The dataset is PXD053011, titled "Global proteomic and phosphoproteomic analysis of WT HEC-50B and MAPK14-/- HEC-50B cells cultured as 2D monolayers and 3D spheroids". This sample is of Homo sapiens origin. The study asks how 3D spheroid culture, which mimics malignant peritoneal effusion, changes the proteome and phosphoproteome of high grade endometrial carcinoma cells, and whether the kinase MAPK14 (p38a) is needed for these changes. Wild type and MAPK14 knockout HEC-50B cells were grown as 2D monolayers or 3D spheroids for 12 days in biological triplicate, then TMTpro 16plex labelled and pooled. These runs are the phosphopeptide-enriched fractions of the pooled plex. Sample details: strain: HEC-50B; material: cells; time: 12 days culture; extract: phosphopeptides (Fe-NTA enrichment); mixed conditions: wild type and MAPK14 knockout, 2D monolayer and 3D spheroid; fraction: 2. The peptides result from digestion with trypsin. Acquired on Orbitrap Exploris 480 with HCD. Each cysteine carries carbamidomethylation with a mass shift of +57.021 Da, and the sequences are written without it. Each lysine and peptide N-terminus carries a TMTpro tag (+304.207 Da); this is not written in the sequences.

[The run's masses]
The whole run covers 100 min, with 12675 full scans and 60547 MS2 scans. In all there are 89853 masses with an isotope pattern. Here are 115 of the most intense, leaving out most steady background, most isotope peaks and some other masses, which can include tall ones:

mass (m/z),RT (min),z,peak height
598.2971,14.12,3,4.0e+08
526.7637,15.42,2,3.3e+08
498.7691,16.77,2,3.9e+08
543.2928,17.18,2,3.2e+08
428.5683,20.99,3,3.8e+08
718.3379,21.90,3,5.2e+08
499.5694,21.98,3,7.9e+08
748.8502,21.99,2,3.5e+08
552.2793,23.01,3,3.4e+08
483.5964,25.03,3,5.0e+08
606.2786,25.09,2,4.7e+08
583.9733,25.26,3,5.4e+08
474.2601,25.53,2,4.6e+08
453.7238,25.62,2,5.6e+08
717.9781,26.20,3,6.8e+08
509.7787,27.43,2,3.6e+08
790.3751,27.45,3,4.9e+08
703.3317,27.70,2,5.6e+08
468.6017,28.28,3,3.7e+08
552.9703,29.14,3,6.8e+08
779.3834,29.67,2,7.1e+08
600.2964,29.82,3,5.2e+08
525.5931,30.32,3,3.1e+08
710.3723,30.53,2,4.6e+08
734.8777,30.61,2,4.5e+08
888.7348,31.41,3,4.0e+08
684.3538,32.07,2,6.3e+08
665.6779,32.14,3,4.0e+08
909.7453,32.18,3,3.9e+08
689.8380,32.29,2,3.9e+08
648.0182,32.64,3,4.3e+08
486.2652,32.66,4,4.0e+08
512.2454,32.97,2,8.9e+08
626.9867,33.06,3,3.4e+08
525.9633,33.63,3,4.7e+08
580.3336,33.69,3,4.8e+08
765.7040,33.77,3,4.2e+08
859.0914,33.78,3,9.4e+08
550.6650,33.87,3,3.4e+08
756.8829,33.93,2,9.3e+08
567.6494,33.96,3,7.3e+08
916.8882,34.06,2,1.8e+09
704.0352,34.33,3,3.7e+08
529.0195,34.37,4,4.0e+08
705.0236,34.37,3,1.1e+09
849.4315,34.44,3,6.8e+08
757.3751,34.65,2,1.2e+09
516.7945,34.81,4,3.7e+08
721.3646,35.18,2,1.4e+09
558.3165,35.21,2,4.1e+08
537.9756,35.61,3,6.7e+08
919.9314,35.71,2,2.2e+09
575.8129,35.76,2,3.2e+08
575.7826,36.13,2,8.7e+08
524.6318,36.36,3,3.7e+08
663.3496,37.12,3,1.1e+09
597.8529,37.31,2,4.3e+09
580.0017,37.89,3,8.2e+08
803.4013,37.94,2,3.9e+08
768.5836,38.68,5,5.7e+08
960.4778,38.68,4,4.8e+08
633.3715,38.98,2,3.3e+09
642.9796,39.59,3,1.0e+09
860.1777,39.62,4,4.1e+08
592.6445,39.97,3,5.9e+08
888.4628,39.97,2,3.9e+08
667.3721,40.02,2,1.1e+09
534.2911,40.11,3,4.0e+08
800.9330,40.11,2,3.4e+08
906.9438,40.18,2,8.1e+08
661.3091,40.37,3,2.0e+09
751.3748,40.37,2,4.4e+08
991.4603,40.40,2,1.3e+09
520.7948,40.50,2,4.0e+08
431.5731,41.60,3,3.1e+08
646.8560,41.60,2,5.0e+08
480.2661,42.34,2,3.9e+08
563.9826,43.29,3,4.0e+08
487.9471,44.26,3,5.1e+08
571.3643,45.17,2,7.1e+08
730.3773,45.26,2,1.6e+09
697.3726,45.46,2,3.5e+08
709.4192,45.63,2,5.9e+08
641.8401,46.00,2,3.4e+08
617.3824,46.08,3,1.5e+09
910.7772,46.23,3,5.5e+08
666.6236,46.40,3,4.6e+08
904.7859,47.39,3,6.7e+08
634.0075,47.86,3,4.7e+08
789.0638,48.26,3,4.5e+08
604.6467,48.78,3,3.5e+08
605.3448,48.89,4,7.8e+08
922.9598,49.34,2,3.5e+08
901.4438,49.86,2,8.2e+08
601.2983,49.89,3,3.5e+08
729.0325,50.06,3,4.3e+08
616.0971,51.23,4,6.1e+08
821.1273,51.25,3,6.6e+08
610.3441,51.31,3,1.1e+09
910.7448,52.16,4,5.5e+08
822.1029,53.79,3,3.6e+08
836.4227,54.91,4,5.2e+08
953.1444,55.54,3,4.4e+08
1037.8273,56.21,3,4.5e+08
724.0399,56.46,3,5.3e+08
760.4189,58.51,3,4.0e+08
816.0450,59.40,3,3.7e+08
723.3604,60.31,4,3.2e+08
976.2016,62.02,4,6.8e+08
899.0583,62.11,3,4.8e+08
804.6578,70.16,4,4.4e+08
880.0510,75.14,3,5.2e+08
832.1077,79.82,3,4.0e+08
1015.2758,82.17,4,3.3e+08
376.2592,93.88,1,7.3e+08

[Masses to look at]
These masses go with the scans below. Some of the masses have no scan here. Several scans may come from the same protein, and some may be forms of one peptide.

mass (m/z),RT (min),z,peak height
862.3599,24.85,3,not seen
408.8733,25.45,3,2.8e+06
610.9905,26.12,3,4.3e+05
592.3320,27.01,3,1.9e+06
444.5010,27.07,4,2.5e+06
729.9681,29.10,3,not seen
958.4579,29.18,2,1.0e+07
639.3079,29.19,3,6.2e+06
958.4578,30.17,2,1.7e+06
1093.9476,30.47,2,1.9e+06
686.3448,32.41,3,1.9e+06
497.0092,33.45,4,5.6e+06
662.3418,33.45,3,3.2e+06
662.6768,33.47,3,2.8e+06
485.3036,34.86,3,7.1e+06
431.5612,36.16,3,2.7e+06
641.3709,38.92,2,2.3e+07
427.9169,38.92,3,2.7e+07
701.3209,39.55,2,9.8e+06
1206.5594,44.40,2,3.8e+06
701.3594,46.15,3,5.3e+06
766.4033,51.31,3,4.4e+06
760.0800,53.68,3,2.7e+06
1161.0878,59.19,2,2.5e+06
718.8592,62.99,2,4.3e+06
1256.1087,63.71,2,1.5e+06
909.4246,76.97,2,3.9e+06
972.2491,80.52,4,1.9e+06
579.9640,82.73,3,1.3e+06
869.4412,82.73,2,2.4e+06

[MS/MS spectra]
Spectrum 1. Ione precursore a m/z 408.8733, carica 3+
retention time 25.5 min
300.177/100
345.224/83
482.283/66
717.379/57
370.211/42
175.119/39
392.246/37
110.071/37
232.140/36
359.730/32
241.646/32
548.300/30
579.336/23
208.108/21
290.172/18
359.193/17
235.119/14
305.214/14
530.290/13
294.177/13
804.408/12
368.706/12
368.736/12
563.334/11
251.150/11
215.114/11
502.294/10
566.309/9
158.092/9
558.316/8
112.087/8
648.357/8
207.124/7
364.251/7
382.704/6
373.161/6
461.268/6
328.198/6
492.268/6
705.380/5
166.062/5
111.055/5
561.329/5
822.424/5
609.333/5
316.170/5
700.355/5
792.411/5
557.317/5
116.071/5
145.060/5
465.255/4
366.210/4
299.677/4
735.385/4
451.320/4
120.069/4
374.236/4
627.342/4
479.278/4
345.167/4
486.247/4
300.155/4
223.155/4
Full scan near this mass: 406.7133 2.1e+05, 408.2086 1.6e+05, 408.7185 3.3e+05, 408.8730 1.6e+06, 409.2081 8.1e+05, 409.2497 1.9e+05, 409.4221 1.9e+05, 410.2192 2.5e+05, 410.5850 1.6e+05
ID: SSS(ph)PHLGR
Estimated confidence: 0.98
Protein: Tau-tubulin kinase 2 (TTBK2, Q6IQ55)
What each peak is: 110.07 = H immonium, 112.09 = R-NH3 immonium, 158.09 = y1-NH3, 175.12 = y1, 207.12 = PH-CO internal, 215.11 = y2-NH3, 223.16 = HL-CO internal, 232.14 = y2, 235.12 = PH internal, 241.65 = y4++, 251.15 = HL internal, 290.17 = y5++, 305.21 = tag ion, 328.20 = y3-NH3, 345.22 = y3, 364.25 = a1, 392.25 = b1, 461.27 = b2-H2O, 465.26 = y4-NH3, 479.28 = b2, 482.28 = y4, 548.30 = b3-H3PO4, 579.34 = y5, 648.36 = y6-H3PO4, 735.39 = y7-H3PO4

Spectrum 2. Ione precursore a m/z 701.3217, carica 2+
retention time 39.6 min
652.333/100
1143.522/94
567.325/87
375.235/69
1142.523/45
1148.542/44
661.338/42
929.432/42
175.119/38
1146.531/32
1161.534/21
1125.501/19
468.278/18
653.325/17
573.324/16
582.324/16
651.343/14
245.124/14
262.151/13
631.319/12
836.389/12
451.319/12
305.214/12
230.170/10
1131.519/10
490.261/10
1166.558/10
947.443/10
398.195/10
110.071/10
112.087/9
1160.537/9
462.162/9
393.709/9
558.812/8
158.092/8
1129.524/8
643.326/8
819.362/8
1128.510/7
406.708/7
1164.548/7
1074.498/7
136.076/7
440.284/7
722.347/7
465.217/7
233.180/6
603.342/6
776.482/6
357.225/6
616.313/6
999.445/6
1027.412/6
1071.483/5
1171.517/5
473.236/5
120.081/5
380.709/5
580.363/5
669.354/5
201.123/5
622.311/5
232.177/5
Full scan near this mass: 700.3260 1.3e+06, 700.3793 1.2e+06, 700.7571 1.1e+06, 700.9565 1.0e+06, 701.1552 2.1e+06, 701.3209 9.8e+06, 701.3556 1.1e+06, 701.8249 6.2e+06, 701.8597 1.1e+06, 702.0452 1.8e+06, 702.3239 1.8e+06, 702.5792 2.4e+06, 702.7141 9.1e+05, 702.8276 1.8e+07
ID: YNS(ph)YDISR
Estimated confidence: 0.99
Protein: DENN domain-containing protein 5B (DENND5B, Q6ZUT9)
What each peak is: 112.09 = R-NH3 immonium, 136.08 = Y immonium, 158.09 = y1-NH3, 175.12 = y1, 245.12 = y2-NH3, 262.15 = y2, 305.21 = tag ion, 357.23 = y3-H2O, 375.24 = y3, 440.28 = a1, 468.28 = b1, 473.24 = y4-NH3, 490.26 = y4, 582.32 = b2, 651.34 = b3-H3PO4, 652.33 = prec-H3PO4++, 653.33 = y5, 722.35 = y6-H3PO4, 836.39 = y7-H3PO4, 929.43 = b5-H3PO4, 1027.41 = b5

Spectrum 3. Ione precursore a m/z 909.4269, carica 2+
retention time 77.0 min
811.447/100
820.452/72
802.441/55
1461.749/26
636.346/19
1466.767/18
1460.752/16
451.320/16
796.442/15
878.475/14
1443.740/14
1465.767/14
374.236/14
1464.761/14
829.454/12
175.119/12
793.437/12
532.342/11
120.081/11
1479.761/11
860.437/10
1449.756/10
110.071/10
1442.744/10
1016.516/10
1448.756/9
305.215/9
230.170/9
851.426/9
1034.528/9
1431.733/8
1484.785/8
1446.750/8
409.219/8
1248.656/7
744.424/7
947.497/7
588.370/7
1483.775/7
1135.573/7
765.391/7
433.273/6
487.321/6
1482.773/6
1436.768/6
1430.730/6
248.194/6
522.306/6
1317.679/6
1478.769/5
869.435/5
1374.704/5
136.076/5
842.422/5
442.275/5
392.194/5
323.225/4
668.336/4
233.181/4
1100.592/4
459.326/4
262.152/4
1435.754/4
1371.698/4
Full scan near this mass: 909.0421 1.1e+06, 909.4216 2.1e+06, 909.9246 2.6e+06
ID: S(ph)LTSS(ph)LENIFSR
Estimated confidence: 0.90
Other candidates: S(ph)LTS(ph)SLENIFSR (confidence 0.05)
These differ only in where the modification sits.
Protein: TBC1 domain family member 4 (TBC1D4, O60343)
What each peak is for the leading candidate: 120.08 = F immonium, 175.12 = y1, 262.15 = y2, 305.22 = tag ion, 392.19 = y3-NH3, 409.22 = y3, 487.32 = b2-H3PO4, 522.31 = y4, 588.37 = b3-H3PO4, 636.35 = y5, 668.34 = b3-H2O, 765.39 = y6, 860.44 = prec-H3PO4++, 878.48 = y7, 947.50 = y8-H3PO4, 1034.53 = y9-H3PO4, 1135.57 = y10-H3PO4, 1248.66 = y11-H3PO4

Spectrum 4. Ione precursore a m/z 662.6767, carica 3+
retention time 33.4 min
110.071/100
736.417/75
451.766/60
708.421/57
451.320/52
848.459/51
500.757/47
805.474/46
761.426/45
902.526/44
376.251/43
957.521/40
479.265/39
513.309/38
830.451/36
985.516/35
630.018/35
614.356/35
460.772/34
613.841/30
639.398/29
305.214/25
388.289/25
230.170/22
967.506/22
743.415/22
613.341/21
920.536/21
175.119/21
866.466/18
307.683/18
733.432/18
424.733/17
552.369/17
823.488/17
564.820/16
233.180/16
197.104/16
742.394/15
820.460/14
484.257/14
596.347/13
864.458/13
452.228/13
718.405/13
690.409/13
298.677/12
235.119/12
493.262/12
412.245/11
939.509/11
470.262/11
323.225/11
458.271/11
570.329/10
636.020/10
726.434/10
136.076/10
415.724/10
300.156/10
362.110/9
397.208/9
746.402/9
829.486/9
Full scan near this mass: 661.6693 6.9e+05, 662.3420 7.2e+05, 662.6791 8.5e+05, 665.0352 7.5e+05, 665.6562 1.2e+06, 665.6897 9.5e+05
ID: AHTFSHPPS(ph)STK picked at isotope +1
Estimated confidence: 0.90
Other candidates: AHTFSHPPSS(ph)TK picked at isotope +1 (confidence 0.05)
These differ only in where the modification sits.
Protein: TBC1 domain family member 4 (TBC1D4, O60343)
What each peak is for the leading candidate: 110.07 = H immonium, 235.12 = HP internal, 298.68 = b3-H2O++, 305.21 = tag ion, 307.68 = b3++, 362.11 = PPS(ph) internal, 376.25 = b1, 415.72 = b5-H2O++, 424.73 = b5++, 451.32 = y1, 451.77 = y6-H3PO4++, 452.23 = y5++, 484.26 = b6-H2O++, 493.26 = b6++, 500.76 = y6++, 513.31 = b2, 552.37 = y2, 596.35 = b3-H2O, 614.36 = b3, 639.40 = y3, 708.42 = y4-H3PO4, 733.43 = a4, 743.42 = b4-H2O, 761.43 = b4, 805.47 = y5-H3PO4, 820.46 = a5, 830.45 = b5-H2O, 848.46 = b5, 902.53 = y6-H3PO4, 957.52 = a6, 967.51 = b6-H2O, 985.52 = b6

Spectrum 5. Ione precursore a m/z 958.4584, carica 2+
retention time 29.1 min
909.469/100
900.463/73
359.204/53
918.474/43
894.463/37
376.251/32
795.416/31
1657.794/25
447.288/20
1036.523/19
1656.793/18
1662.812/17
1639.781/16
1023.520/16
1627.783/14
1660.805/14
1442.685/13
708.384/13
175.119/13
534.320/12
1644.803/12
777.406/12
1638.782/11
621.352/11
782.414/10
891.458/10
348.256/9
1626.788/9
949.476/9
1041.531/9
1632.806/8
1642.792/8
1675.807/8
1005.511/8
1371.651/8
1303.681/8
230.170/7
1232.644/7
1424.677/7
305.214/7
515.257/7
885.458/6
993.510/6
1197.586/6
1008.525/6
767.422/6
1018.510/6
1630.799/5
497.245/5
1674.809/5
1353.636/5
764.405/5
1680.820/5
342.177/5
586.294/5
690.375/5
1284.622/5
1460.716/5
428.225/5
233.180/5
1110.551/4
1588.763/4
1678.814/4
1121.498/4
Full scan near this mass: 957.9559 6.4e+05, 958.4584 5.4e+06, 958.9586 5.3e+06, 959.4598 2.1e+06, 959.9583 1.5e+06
ID: AASSSSPGSPVASS(ph)PSR
Estimated confidence: 0.98
Protein: Golgi-specific brefeldin A-resistance guanine nucleotide exchange factor 1 (GBF1, Q92538)
What each peak is: 175.12 = y1, 305.21 = tag ion, 342.18 = y3-NH3, 348.26 = a1, 359.20 = y3, 376.25 = b1, 428.23 = y4-H3PO4, 447.29 = b2, 515.26 = y5-H3PO4, 534.32 = b3, 586.29 = y6-H3PO4, 621.35 = b4, 690.38 = b5-H2O, 708.38 = b5, 767.42 = a6, 777.41 = b6-H2O, 782.41 = y8-H3PO4, 795.42 = b6, 909.47 = prec-H3PO4++, 1008.53 = a9, 1018.51 = b9-H2O, 1023.52 = y11-H3PO4, 1036.52 = b9, 1110.55 = y12-H3PO4, 1121.50 = y11, 1197.59 = y13-H3PO4, 1232.64 = b11, 1284.62 = y14-H3PO4, 1303.68 = b12, 1371.65 = y15-H3PO4, 1442.69 = y16-H3PO4

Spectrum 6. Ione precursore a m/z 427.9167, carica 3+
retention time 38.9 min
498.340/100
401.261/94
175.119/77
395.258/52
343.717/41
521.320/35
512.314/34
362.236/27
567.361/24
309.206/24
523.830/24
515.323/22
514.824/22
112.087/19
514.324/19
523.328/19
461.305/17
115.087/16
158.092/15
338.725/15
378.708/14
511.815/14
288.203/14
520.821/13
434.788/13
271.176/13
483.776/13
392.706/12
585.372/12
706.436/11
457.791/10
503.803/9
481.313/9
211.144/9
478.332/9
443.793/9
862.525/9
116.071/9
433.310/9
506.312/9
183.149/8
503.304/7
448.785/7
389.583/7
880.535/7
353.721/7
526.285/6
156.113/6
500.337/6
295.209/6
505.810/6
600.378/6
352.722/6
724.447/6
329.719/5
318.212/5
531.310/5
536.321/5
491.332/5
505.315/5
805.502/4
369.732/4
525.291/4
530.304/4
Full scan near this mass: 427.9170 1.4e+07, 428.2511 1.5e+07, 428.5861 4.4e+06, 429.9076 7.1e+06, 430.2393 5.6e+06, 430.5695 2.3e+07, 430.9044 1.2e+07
ID: GVRS(ph)PLLR
Estimated confidence: 0.99
Protein: TBC1 domain family member 4 (TBC1D4, O60343)
What each peak is: 112.09 = R-NH3 immonium, 158.09 = y1-NH3, 175.12 = y1, 183.15 = PL-CO internal, 211.14 = PL internal, 271.18 = y2-NH3, 288.20 = y2, 309.21 = b3++, 343.72 = b4-H3PO4++, 362.24 = b1, 392.71 = b4++, 395.26 = prec-H3PO4+++, 433.31 = a2, 448.79 = b6-H3PO4++, 461.31 = b2, 481.31 = y4-NH3, 498.34 = y4, 567.36 = y5-H3PO4, 600.38 = b3-NH3

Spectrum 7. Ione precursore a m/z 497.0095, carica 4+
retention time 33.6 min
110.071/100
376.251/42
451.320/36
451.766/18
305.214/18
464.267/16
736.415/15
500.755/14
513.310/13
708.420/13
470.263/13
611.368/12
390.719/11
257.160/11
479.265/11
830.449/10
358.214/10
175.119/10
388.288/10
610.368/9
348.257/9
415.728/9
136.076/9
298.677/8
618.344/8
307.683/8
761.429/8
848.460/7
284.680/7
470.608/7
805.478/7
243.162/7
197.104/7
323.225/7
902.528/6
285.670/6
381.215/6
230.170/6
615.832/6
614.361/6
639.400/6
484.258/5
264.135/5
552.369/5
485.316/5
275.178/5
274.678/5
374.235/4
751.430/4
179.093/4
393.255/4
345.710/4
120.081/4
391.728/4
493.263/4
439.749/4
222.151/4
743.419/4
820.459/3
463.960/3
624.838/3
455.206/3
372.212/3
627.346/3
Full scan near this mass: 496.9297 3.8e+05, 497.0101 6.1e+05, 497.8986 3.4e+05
ID: AHTFSHPPS(ph)STK
Estimated confidence: 0.90
Other candidates: AHTFSHPPSS(ph)TK (confidence 0.05)
These differ only in where the modification sits.
Protein: TBC1 domain family member 4 (TBC1D4, O60343)
What each peak is for the leading candidate: 110.07 = H immonium, 120.08 = F immonium, 257.16 = b2++, 298.68 = b3-H2O++, 305.21 = tag ion, 307.68 = b3++, 348.26 = a1, 372.21 = b4-H2O++, 376.25 = b1, 381.22 = b4++, 415.73 = b5-H2O++, 451.32 = y1, 451.77 = y6-H3PO4++, 484.26 = b6-H2O++, 485.32 = a2, 493.26 = b6++, 500.76 = y6++, 513.31 = b2, 552.37 = y2, 614.36 = b3, 639.40 = y3, 708.42 = y4-H3PO4, 743.42 = b4-H2O, 761.43 = b4, 805.48 = y5-H3PO4, 820.46 = a5, 830.45 = b5-H2O, 848.46 = b5, 902.53 = y6-H3PO4

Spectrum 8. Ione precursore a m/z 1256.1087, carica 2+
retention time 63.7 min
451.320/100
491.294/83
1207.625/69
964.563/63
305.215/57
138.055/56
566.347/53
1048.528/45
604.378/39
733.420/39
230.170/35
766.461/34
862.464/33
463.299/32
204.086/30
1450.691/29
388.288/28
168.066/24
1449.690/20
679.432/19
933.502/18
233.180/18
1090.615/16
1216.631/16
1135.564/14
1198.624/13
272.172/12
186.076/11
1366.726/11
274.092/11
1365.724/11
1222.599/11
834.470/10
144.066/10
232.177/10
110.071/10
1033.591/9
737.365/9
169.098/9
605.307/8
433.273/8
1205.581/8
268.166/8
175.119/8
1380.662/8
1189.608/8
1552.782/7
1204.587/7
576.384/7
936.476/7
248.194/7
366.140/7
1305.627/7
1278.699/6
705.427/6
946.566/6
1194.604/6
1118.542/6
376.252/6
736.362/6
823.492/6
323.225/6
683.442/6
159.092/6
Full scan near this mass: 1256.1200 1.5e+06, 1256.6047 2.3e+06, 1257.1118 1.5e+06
ID: WLEEADSSTGS(ph)PTSIDK
Estimated confidence: 0.99
Protein: POU domain, class 3, transcription factor 3 (POU3F3, P20264) (or a close relative)
What each peak is: 159.09 = W immonium, 305.22 = tag ion, 451.32 = y1, 463.30 = a1, 491.29 = b1, 566.35 = y2, 576.38 = a2, 604.38 = b2, 679.43 = y3, 705.43 = a3, 733.42 = b3, 766.46 = y4, 834.47 = a4, 862.46 = b4, 933.50 = b5, 964.56 = y6, 1033.59 = y7-H3PO4, 1048.53 = b6, 1090.62 = y8-H3PO4, 1135.56 = b7, 1194.60 = a8, 1204.59 = b8-H2O, 1205.58 = b8-H2O isotope, 1222.60 = b8, 1305.63 = b9-H2O, 1365.72 = y11-H3PO4, 1366.73 = y11-H3PO4 isotope, 1380.66 = b10, 1449.69 = b11-H3PO4, 1450.69 = b11-H3PO4 isotope

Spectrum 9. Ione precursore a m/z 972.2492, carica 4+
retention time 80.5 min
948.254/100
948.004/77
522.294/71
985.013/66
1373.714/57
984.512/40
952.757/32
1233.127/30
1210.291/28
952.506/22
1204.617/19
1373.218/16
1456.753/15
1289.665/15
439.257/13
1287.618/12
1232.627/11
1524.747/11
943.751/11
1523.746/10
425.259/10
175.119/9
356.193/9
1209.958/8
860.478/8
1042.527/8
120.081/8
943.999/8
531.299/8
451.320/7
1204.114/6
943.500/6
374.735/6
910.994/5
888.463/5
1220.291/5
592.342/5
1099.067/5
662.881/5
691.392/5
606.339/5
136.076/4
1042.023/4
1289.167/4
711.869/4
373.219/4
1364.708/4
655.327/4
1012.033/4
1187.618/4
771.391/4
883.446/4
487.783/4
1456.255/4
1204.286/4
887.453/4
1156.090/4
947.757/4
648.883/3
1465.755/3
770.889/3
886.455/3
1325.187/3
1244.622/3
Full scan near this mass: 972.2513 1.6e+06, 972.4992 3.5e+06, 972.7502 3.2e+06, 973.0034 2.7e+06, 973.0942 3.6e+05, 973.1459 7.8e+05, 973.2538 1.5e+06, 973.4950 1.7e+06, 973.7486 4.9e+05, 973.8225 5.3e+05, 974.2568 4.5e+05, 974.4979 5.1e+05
ID: SISREPS(ph)PALGPNLDGSGLLPRPIFYCSFPTR
Estimated confidence: 0.90
Protein: E3 ubiquitin-protein ligase TRIM56 (TRIM56, Q9BRZ2)
What each peak is: 120.08 = F immonium, 136.08 = Y immonium, 175.12 = y1, 356.19 = y3-NH3, 373.22 = y3, 374.74 = b4++, 439.26 = b5++, 487.78 = b6++, 522.29 = b7-H3PO4++, 606.34 = b9-H3PO4++, 655.33 = b9++, 662.88 = b10-H3PO4++, 691.39 = b11-H3PO4++, 711.87 = b10++, 770.89 = y12++, 771.39 = y12++ isotope, 860.48 = b5-NH3, 910.99 = b15-H3PO4++, 947.76 = prec-H3PO4++++, 984.51 = y17++, 985.01 = y17++ isotope, 1042.02 = y18++, 1042.53 = y18++ isotope, 1204.11 = y21++, 1232.63 = y22++, 1233.13 = y22++ isotope, 1287.62 = y10, 1289.17 = y23++, 1364.71 = y25-NH3++, 1373.22 = y25++, 1456.26 = y27-H3PO4++, 1523.75 = y12-NH3, 1524.75 = y12-NH3 isotope

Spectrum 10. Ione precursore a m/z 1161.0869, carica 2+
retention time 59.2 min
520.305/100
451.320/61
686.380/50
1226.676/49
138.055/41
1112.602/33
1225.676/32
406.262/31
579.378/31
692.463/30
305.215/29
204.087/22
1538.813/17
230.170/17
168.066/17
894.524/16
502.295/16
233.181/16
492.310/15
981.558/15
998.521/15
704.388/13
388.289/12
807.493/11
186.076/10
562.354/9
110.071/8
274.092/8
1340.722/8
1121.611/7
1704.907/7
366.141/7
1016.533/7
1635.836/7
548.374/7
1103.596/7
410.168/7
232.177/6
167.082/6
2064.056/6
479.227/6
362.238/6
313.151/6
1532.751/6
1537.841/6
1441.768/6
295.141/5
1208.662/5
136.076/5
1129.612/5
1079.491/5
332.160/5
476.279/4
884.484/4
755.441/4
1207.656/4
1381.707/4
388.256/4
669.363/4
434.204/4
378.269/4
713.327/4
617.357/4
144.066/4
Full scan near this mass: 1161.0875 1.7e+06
ID: TNPSPT(ph)NPFSSDLQK
Estimated confidence: 0.55
Other candidates: TNPS(ph)PTNPFSSDLQK (confidence 0.40)
These differ only in where the modification sits.
Protein: Protein numb homolog (NUMB, P49757)
What each peak is for the leading candidate: 305.22 = tag ion, 332.16 = PFS internal, 378.27 = a1, 406.26 = b1, 451.32 = y1, 492.31 = a2, 502.30 = b2-H2O, 520.31 = b2, 562.35 = y2-NH3, 579.38 = y2, 617.36 = b3, 686.38 = b4-H2O, 692.46 = y3, 704.39 = b4, 807.49 = y4, 884.48 = b6-H3PO4, 894.52 = y5, 981.56 = y6, 998.52 = b7-H3PO4, 1207.66 = y8-H2O, 1208.66 = y8-NH3, 1225.68 = y8

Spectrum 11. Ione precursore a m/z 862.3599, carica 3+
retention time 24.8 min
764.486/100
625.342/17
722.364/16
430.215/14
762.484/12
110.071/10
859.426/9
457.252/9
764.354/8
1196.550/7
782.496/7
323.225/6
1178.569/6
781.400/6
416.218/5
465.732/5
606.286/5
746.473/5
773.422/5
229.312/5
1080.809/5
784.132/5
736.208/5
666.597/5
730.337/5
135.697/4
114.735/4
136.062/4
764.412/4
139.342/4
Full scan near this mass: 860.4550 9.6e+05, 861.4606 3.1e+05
ID: TSGGDHAPDS(ph)PSGENS(ph)PAPQGR
Estimated confidence: 0.80
Other candidates: TSGGDHAPDS(ph)PS(ph)GENSPAPQGR (confidence 0.10)
These differ only in where the modification sits.
Protein: Structure-specific endonuclease subunit MUS81 (MUS81, Q96NY9)
What each peak is for the leading candidate: 110.07 = H immonium, 430.22 = b6++, 457.25 = y4, 465.73 = b7++, 606.29 = b10-H3PO4++, 625.34 = y6, 722.36 = b5, 859.43 = b6

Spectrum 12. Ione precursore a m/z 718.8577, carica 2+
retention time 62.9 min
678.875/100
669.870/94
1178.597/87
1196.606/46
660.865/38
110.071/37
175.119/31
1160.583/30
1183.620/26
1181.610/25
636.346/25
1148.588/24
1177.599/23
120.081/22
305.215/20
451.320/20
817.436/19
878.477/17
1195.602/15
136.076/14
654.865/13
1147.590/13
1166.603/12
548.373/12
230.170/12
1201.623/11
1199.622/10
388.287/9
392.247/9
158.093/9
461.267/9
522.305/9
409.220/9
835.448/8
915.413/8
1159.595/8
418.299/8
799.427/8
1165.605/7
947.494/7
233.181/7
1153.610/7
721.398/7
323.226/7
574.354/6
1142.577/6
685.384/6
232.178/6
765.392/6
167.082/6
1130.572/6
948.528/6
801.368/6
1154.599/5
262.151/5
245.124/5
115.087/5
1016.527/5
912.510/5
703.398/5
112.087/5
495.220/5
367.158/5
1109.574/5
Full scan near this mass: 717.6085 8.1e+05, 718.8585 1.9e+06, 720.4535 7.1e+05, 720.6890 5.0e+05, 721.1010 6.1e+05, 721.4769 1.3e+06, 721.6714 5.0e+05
Relative to scan 3, the neutral mass is about 381.14 Da lighter. Recurring here: scan 3's y1, y2, y3, y4, y5, y6 and y7.
ID: SS(ph)LENIFSR
Estimated confidence: 0.99
Protein: TBC1 domain family member 4 (TBC1D4, O60343)
What each peak is: 112.09 = R-NH3 immonium, 120.08 = F immonium, 158.09 = y1-NH3, 175.12 = y1, 245.12 = y2-NH3, 262.15 = y2, 305.22 = tag ion, 392.25 = b1, 409.22 = y3, 461.27 = b2-H3PO4, 522.31 = y4, 574.35 = b3-H3PO4, 636.35 = y5, 669.87 = prec-H3PO4++, 703.40 = b4-H3PO4, 765.39 = y6, 801.37 = b4, 817.44 = b5-H3PO4, 878.48 = y7, 915.41 = b5, 947.49 = y8-H3PO4

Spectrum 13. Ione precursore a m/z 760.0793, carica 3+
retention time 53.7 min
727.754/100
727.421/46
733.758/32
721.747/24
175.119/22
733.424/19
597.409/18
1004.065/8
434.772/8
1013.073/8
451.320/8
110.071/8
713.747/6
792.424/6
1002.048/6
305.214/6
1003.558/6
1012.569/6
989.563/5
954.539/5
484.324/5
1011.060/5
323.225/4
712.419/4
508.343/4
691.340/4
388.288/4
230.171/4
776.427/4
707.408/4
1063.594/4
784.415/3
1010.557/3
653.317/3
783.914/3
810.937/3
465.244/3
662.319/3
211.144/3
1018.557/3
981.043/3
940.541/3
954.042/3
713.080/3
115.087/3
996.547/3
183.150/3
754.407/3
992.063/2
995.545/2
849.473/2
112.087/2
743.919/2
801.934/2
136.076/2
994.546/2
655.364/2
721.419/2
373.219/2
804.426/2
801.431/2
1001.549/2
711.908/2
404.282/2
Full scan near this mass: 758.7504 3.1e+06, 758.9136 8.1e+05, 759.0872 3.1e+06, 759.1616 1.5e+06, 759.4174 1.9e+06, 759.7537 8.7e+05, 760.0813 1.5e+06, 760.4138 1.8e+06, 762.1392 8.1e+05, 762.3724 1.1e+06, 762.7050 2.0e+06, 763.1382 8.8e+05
ID: VRS(ph)EITQPDRDIPLVR
Estimated confidence: 0.98
Protein: Tau-tubulin kinase 2 (TTBK2, Q6IQ55)
What each peak is: 112.09 = R-NH3 immonium, 175.12 = y1, 305.21 = tag ion, 404.28 = b1, 434.77 = y7++, 484.32 = y4, 597.41 = y5, 655.36 = y11++, 711.91 = y12++, 727.42 = prec-H3PO4+++, 727.75 = prec-H3PO4+++ isotope, 754.41 = prec-NH3+++, 776.43 = y13++, 792.42 = b11-H3PO4++, 810.94 = y14-H3PO4++, 954.04 = b14-H3PO4++, 954.54 = b14-H3PO4++ isotope, 1063.59 = y9-NH3

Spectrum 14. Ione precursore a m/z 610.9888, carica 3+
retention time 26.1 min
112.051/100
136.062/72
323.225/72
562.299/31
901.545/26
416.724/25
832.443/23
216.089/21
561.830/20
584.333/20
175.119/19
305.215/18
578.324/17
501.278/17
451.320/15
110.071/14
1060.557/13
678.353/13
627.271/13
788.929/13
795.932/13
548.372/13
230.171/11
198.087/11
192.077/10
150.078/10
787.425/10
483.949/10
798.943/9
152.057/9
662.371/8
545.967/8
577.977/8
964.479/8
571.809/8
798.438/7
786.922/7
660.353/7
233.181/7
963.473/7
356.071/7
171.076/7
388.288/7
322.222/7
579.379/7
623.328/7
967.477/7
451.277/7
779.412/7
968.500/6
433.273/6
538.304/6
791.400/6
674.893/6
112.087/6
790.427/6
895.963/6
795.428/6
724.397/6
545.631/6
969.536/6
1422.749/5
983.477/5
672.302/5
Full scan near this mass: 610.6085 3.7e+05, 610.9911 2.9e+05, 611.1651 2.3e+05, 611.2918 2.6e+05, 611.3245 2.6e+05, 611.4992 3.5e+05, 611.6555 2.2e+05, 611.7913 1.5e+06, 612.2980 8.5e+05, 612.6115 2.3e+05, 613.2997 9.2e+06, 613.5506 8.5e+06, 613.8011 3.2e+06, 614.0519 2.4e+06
ID: QCRT(ph)PPQQK
Estimated confidence: 0.90
Protein: DENN domain-containing protein 5B (DENND5B, Q6ZUT9)
What each peak is: 112.09 = R-NH3 immonium, 305.22 = tag ion, 416.72 = b4-H3PO4++, 433.27 = b1, 451.28 = y5++, 451.32 = y1, 579.38 = y2, 832.44 = b4-H3PO4, 901.55 = y5

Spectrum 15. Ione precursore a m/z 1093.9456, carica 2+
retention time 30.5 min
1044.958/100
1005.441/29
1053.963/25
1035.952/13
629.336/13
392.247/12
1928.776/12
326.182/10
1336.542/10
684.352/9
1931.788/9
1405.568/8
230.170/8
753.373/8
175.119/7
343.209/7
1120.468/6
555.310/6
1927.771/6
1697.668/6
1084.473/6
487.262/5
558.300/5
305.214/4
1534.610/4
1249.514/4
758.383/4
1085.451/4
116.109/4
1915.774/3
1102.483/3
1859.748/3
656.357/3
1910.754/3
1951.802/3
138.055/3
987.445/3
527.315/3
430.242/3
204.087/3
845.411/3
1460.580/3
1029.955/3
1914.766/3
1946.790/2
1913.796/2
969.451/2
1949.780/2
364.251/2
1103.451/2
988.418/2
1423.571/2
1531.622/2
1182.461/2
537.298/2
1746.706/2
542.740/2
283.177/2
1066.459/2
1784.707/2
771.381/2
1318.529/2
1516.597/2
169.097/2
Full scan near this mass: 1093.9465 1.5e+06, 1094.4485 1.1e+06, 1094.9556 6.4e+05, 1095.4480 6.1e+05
ID: SYES(ph)SEDCSEAAGSPAR
Estimated confidence: 0.70
Other candidates: SYESS(ph)EDCSEAAGSPAR (confidence 0.30)
These differ only in where the modification sits.
Protein: RNA demethylase ALKBH5 (ALKBH5, Q6P6C2)
What each peak is for the leading candidate: 169.10 = PA internal, 175.12 = y1, 305.21 = tag ion, 326.18 = y3-NH3, 343.21 = y3, 364.25 = a1, 392.25 = b1, 430.24 = y4, 487.26 = y5, 527.32 = a2, 537.30 = b2-H2O, 555.31 = b2, 558.30 = y6, 629.34 = y7, 656.36 = a3, 684.35 = b3, 753.37 = b4-H3PO4, 758.38 = y8, 845.41 = y9, 969.45 = b6-H3PO4, 988.42 = y10-NH3, 1005.44 = y10, 1044.96 = prec-H3PO4++, 1084.47 = b7-H3PO4, 1103.45 = y11-NH3, 1120.47 = y11, 1182.46 = b7, 1249.51 = y12, 1318.53 = y13-H2O, 1336.54 = y13, 1405.57 = y14-H3PO4, 1460.58 = b10-H3PO4, 1531.62 = b11-H3PO4, 1534.61 = y15-H3PO4, 1697.67 = y16-H3PO4, 1746.71 = b14-H3PO4

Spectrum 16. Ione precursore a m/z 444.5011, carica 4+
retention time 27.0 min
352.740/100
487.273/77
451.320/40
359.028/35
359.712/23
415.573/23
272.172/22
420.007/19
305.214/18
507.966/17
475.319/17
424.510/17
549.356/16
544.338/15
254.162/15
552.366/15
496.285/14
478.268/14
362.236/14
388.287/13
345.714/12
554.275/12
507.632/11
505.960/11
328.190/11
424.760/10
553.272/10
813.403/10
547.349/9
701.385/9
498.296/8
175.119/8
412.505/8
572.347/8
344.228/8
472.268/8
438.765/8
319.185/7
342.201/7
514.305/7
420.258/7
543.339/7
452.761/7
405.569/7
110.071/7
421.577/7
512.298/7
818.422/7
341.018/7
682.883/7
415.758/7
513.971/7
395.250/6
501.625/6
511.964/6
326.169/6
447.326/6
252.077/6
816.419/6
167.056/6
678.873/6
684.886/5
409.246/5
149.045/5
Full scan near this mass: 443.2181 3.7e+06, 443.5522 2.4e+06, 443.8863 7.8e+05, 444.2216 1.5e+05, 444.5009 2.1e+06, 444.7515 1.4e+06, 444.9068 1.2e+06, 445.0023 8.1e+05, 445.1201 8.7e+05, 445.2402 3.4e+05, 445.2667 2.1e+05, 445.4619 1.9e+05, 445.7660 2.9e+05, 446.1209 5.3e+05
ID: RQEVSS(ph)PRK
Estimated confidence: 0.95
Protein: TRAF family member-associated NF-kappa-B activator (TANK, Q92844)
What each peak is: 305.21 = tag ion, 344.23 = y3-NH3++, 352.74 = y3++, 359.71 = b3++, 409.25 = b4++, 420.01 = prec-H3PO4++++, 420.26 = prec-H3PO4++++ isotope, 451.32 = y1, 452.76 = b5++, 487.27 = b6-H3PO4++, 572.35 = b2-NH3, 701.39 = b3-NH3

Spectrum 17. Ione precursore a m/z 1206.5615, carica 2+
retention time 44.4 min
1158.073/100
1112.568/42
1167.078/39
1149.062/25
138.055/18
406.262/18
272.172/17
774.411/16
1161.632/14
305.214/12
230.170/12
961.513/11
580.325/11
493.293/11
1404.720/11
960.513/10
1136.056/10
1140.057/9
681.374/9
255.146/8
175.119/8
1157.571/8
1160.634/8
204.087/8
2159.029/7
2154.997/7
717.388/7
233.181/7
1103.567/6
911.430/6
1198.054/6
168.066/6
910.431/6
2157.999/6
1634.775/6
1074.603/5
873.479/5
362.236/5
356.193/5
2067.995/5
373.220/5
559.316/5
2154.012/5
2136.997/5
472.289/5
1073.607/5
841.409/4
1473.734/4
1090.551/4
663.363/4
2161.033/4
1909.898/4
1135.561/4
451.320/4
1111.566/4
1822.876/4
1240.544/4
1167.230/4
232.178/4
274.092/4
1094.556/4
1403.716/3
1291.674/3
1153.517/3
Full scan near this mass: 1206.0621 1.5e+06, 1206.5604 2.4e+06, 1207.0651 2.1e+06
ID: TSSTCS(ph)NESLSVGGTSVTPR picked at isotope +1
Estimated confidence: 0.98
Protein: TBC1 domain family member 4 (TBC1D4, O60343)
What each peak is: 175.12 = y1, 255.15 = y2-NH3, 272.17 = y2, 305.21 = tag ion, 356.19 = y3-NH3, 373.22 = y3, 406.26 = b1, 472.29 = y4, 493.29 = b2, 559.32 = y5, 580.33 = b3, 663.36 = b4-H2O, 681.37 = b4, 717.39 = y7, 774.41 = y8, 841.41 = b5, 873.48 = y9, 910.43 = b6-H3PO4, 911.43 = b6-H3PO4 isotope, 960.51 = y10, 961.51 = y10 isotope, 1153.52 = b8-H3PO4, 1160.63 = y12, 1161.63 = y12 isotope, 1240.54 = b9-H3PO4, 1403.72 = y14, 1404.72 = y14 isotope

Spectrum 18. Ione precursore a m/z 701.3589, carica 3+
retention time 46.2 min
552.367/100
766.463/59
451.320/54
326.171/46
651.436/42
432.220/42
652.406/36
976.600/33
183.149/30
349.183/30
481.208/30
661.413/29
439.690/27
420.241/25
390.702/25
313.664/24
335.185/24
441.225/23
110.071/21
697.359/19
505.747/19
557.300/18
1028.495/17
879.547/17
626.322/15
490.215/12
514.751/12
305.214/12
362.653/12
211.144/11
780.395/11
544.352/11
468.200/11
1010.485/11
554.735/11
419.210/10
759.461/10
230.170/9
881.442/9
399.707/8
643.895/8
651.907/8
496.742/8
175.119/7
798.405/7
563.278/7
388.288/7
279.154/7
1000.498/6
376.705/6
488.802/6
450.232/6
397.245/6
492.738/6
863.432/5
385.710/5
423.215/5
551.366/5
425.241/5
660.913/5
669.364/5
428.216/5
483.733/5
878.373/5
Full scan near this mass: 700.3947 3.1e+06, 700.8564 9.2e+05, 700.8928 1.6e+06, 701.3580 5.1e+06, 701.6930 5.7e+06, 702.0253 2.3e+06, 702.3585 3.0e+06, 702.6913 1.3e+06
ID: DHS(ph)ATTEPLDVTK
Estimated confidence: 0.99
Protein: Tau-tubulin kinase 2 (TTBK2, Q6IQ55)
What each peak is: 110.07 = H immonium, 183.15 = PL-CO internal, 211.14 = PL internal, 279.15 = b2++, 305.21 = tag ion, 313.66 = b3-H3PO4++, 326.17 = PLD internal, 349.18 = b4-H3PO4++, 362.65 = b3++, 399.71 = b5-H3PO4++, 420.24 = b1, 425.24 = PLDV internal, 439.69 = b5-H2O++, 450.23 = b6-H3PO4++, 451.32 = y1, 488.80 = y6++, 490.22 = b6-H2O++, 514.75 = b7-H3PO4++, 552.37 = y2, 554.74 = b7-H2O++, 557.30 = b2, 563.28 = b8-H3PO4++, 626.32 = b3-H3PO4, 651.44 = y3, 697.36 = b4-H3PO4, 766.46 = y4, 798.41 = b5-H3PO4, 878.37 = b5-H2O, 879.55 = y5, 976.60 = y6, 1028.50 = b7-H3PO4

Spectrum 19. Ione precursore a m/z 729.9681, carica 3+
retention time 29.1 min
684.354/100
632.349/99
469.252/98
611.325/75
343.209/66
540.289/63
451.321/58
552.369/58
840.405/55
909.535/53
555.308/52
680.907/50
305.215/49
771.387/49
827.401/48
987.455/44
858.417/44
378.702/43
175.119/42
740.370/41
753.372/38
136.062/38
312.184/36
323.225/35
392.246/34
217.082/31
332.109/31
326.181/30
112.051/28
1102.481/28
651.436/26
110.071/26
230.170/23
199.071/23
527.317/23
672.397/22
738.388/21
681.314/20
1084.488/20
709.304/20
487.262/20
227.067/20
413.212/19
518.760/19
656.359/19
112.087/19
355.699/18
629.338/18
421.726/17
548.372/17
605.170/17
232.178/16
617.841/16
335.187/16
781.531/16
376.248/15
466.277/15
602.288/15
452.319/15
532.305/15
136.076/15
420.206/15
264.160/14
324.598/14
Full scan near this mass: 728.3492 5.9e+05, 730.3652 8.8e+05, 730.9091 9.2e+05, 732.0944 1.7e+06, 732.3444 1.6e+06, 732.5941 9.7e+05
ID: SYESSEDCSEAAGS(ph)PAR picked at isotope +1
Estimated confidence: 0.99
Protein: RNA demethylase ALKBH5 (ALKBH5, Q6P6C2)
What each peak is: 112.09 = R-NH3 immonium, 136.08 = Y immonium, 175.12 = y1, 199.07 = ES-H2O internal, 217.08 = ES internal, 305.22 = tag ion, 326.18 = y3-NH3, 332.11 = SED internal, 343.21 = y3, 392.25 = b1, 469.25 = y5-H3PO4, 527.32 = a2, 540.29 = y6-H3PO4, 555.31 = b2, 611.33 = y7-H3PO4, 656.36 = a3, 684.35 = b3, 709.30 = y7, 740.37 = y8-H3PO4, 753.37 = b4-H2O, 771.39 = b4, 827.40 = y9-H3PO4, 840.41 = b5-H2O, 858.42 = b5, 987.46 = b6, 1102.48 = b7

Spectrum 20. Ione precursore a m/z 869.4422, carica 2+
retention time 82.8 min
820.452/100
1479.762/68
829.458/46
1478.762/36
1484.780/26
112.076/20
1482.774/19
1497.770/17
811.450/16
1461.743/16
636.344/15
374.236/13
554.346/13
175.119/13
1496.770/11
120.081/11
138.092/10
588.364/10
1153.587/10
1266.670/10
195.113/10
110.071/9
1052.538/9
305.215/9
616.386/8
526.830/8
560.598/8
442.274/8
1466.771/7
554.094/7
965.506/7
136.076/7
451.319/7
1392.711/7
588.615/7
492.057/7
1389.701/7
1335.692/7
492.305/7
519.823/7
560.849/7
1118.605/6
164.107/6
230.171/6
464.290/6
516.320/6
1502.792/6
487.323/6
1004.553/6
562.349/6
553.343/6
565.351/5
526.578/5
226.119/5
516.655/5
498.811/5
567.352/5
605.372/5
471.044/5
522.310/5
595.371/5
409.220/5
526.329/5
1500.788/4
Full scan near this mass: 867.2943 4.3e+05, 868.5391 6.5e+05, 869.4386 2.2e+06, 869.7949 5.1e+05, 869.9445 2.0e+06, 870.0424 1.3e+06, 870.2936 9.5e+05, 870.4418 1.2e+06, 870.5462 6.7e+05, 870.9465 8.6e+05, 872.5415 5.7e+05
Against scan 3, the neutral mass is about 79.97 Da lighter. The peaks in common include scan 3's y1, y3, y4 and y5.
ID: S(ph)LTSSLENIFSR
Estimated confidence: 0.99
Protein: TBC1 domain family member 4 (TBC1D4, O60343)
What each peak is: 120.08 = F immonium, 175.12 = y1, 305.22 = tag ion, 409.22 = y3, 487.32 = b2-H3PO4, 522.31 = y4, 588.36 = b3-H3PO4, 636.34 = y5, 820.45 = prec-H3PO4++, 965.51 = y8, 1004.55 = b7-H3PO4, 1052.54 = y9, 1118.61 = b8-H3PO4, 1153.59 = y10, 1266.67 = y11

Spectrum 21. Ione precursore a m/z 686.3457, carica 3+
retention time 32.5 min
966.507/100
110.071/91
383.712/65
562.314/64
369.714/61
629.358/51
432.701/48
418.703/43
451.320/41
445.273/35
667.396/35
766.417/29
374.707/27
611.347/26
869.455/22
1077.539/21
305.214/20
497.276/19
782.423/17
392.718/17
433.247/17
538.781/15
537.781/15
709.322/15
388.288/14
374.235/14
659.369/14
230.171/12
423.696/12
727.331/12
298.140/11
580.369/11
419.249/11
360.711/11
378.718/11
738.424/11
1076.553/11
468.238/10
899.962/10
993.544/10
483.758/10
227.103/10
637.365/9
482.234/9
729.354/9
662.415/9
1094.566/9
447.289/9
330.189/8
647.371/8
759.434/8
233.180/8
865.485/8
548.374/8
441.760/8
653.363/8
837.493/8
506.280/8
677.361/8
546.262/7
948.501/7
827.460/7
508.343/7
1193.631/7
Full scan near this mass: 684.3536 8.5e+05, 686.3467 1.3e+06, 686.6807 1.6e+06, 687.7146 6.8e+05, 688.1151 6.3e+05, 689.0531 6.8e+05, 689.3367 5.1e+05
ID: S(ph)APSHVQPSDSEK
Estimated confidence: 0.99
Protein: TBC1 domain family member 4 (TBC1D4, O60343)
What each peak is: 110.07 = H immonium, 305.21 = tag ion, 383.71 = b5-H3PO4++, 423.70 = b5-H2O++, 432.70 = b5++, 433.25 = b6-H3PO4++, 445.27 = b2-H3PO4, 451.32 = y1, 482.23 = b6++, 483.76 = y6++, 497.28 = b7-H3PO4++, 538.78 = y7-H2O++, 546.26 = b7++, 629.36 = b4-H3PO4, 667.40 = y3, 709.32 = b4-H2O, 727.33 = b4, 766.42 = b5-H3PO4, 782.42 = y4, 865.49 = b6-H3PO4, 869.46 = y5, 948.50 = y6-H2O, 966.51 = y6, 993.54 = b7-H3PO4, 1076.55 = y7-H2O, 1077.54 = y7-NH3, 1094.57 = y7, 1193.63 = y8

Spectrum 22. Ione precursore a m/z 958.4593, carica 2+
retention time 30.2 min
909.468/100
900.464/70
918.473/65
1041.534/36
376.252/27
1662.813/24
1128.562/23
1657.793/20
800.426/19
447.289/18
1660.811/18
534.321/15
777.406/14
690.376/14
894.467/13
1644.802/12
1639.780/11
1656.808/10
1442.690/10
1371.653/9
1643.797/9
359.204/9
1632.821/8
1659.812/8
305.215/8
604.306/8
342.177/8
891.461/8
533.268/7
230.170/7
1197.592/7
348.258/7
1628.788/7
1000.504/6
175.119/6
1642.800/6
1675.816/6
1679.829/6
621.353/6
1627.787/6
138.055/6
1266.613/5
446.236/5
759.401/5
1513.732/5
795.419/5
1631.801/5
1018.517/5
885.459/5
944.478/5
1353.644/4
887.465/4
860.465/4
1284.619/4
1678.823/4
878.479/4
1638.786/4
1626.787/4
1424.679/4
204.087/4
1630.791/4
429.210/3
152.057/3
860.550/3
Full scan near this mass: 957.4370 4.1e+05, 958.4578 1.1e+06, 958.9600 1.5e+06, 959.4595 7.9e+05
Same precursor as scan 5. A modification may sit on another residue here, which would move the fragments between the two sites. The peaks in common include that scan's b1, b2, b3, b4, y1 and y3.
ID: AASSS(ph)SPGSPVASSPSR
Estimated confidence: 0.90
Other candidates: AASSSS(ph)PGSPVASSPSR (confidence 0.05)
These differ only in where the modification sits.
Protein: Golgi-specific brefeldin A-resistance guanine nucleotide exchange factor 1 (GBF1, Q92538)
What each peak is for the leading candidate: 175.12 = y1, 305.22 = tag ion, 342.18 = y3-NH3, 348.26 = a1, 359.20 = y3, 376.25 = b1, 429.21 = y4-NH3, 446.24 = y4, 447.29 = b2, 533.27 = y5, 534.32 = b3, 604.31 = y6, 621.35 = b4, 690.38 = b5-H3PO4, 777.41 = b6-H3PO4, 800.43 = y8, 887.47 = y9, 909.47 = prec-H3PO4++, 944.48 = y10, 1018.52 = b9-H3PO4, 1041.53 = y11, 1128.56 = y12, 1197.59 = y13-H3PO4, 1284.62 = y14-H3PO4, 1371.65 = y15-H3PO4, 1442.69 = y16-H3PO4

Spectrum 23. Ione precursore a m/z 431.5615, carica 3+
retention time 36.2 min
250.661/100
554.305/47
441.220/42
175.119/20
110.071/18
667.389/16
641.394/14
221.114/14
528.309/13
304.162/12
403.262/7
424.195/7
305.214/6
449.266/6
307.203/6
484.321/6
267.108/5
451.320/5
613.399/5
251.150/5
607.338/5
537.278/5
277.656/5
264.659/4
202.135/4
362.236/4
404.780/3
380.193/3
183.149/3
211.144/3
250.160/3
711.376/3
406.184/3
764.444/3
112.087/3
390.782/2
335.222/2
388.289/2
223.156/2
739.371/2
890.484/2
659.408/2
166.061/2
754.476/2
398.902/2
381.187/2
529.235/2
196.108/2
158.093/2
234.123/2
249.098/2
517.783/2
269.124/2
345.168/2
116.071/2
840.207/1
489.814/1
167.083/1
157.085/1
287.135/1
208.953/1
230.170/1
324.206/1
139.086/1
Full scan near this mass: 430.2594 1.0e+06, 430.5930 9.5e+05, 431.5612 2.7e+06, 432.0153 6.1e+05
ID: GS(ph)PLLHER
Estimated confidence: 0.99
Protein: TRAF family member-associated NF-kappa-B activator (TANK, Q92844)
What each peak is: 110.07 = H immonium, 112.09 = R-NH3 immonium, 158.09 = y1-NH3, 175.12 = y1, 183.15 = PL-CO internal, 211.14 = PL internal, 221.11 = y3++, 223.16 = LH-CO internal, 249.10 = HE-H2O internal, 251.15 = LH internal, 267.11 = HE internal, 277.66 = y4++, 287.14 = y2-NH3, 304.16 = y2, 305.21 = tag ion, 362.24 = b1, 380.19 = LHE internal, 398.90 = prec-H3PO4+++, 424.20 = y3-NH3, 441.22 = y3, 528.31 = b3-H3PO4, 529.24 = b2, 537.28 = y4-NH3, 554.31 = y4, 641.39 = b4-H3PO4, 667.39 = y5, 711.38 = a4, 739.37 = b4, 754.48 = b5-H3PO4, 764.44 = y6

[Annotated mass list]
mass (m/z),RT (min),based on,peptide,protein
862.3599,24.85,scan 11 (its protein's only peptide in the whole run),TSGGDHAPDS(ph)PSGENS(ph)PAPQGR (site uncertain),MUS81 (rests on one peptide)
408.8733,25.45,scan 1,SSS(ph)PHLGR,TTBK2
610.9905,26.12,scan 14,QCRT(ph)PPQQK,DENND5B
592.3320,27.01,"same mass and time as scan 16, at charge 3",RQEVSS(ph)PRK,TANK
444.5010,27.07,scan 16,RQEVSS(ph)PRK,TANK
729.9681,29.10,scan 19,SYESSEDCSEAAGS(ph)PAR picked at isotope +1,ALKBH5
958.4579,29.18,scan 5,AASSSSPGSPVASS(ph)PSR,GBF1
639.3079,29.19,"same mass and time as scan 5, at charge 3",AASSSSPGSPVASS(ph)PSR,GBF1
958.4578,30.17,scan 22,AASSS(ph)SPGSPVASSPSR (site uncertain),GBF1
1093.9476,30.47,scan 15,SYES(ph)SEDCSEAAGSPAR (site uncertain),ALKBH5
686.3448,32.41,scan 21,S(ph)APSHVQPSDSEK,TBC1D4
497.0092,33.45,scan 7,AHTFSHPPS(ph)STK (site uncertain),TBC1D4
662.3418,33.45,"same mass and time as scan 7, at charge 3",AHTFSHPPS(ph)STK (site uncertain),TBC1D4
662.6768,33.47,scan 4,AHTFSHPPS(ph)STK picked at isotope +1 (site uncertain),TBC1D4
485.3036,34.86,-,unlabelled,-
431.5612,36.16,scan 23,GS(ph)PLLHER,TANK
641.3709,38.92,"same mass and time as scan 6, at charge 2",GVRS(ph)PLLR,TBC1D4
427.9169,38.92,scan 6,GVRS(ph)PLLR,TBC1D4
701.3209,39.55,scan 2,YNS(ph)YDISR,DENND5B
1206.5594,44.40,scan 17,TSSTCS(ph)NESLSVGGTSVTPR picked at isotope +1,TBC1D4
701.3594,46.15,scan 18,DHS(ph)ATTEPLDVTK,TTBK2
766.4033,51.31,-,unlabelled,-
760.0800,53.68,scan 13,VRS(ph)EITQPDRDIPLVR,TTBK2
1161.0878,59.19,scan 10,TNPSPT(ph)NPFSSDLQK (site uncertain),NUMB
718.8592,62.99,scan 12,SS(ph)LENIFSR,TBC1D4
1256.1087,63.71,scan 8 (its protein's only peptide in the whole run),WLEEADSSTGS(ph)PTSIDK,POU3F3 (or a close relative) (rests on one peptide)
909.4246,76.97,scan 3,S(ph)LTSS(ph)LENIFSR (site uncertain),TBC1D4
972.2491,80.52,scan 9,SISREPS(ph)PALGPNLDGSGLLPRPIFYCSFPTR,TRIM56
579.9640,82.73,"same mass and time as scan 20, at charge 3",S(ph)LTSSLENIFSR,TBC1D4
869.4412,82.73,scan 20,S(ph)LTSSLENIFSR,TBC1D4

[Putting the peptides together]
- Scans 1, 13 and 18: 3 peptides of Tau-tubulin kinase 2 (TTBK2, Q6IQ55). These scans cover residues 426-441, 815-827 and 1180-1187 of its 1244 residues.
- Scans 2 and 14: 2 peptides of DENN domain-containing protein 5B (DENND5B, Q6ZUT9). These scans cover residues 176-183 and 1059-1067 of its 1274 residues.
- Scans 3, 4, 6, 7, 12, 17, 20 and 21: 6 peptides of TBC1 domain family member 4 (TBC1D4, O60343). These scans cover residues 341-353, 566-577, 640-651, 663-670 and 749-768 of its 1298 residues.
- Scans 16 and 23: 2 peptides of TRAF family member-associated NF-kappa-B activator (TANK, Q92844). These scans cover residues 112-120 and 128-135 of its 425 residues.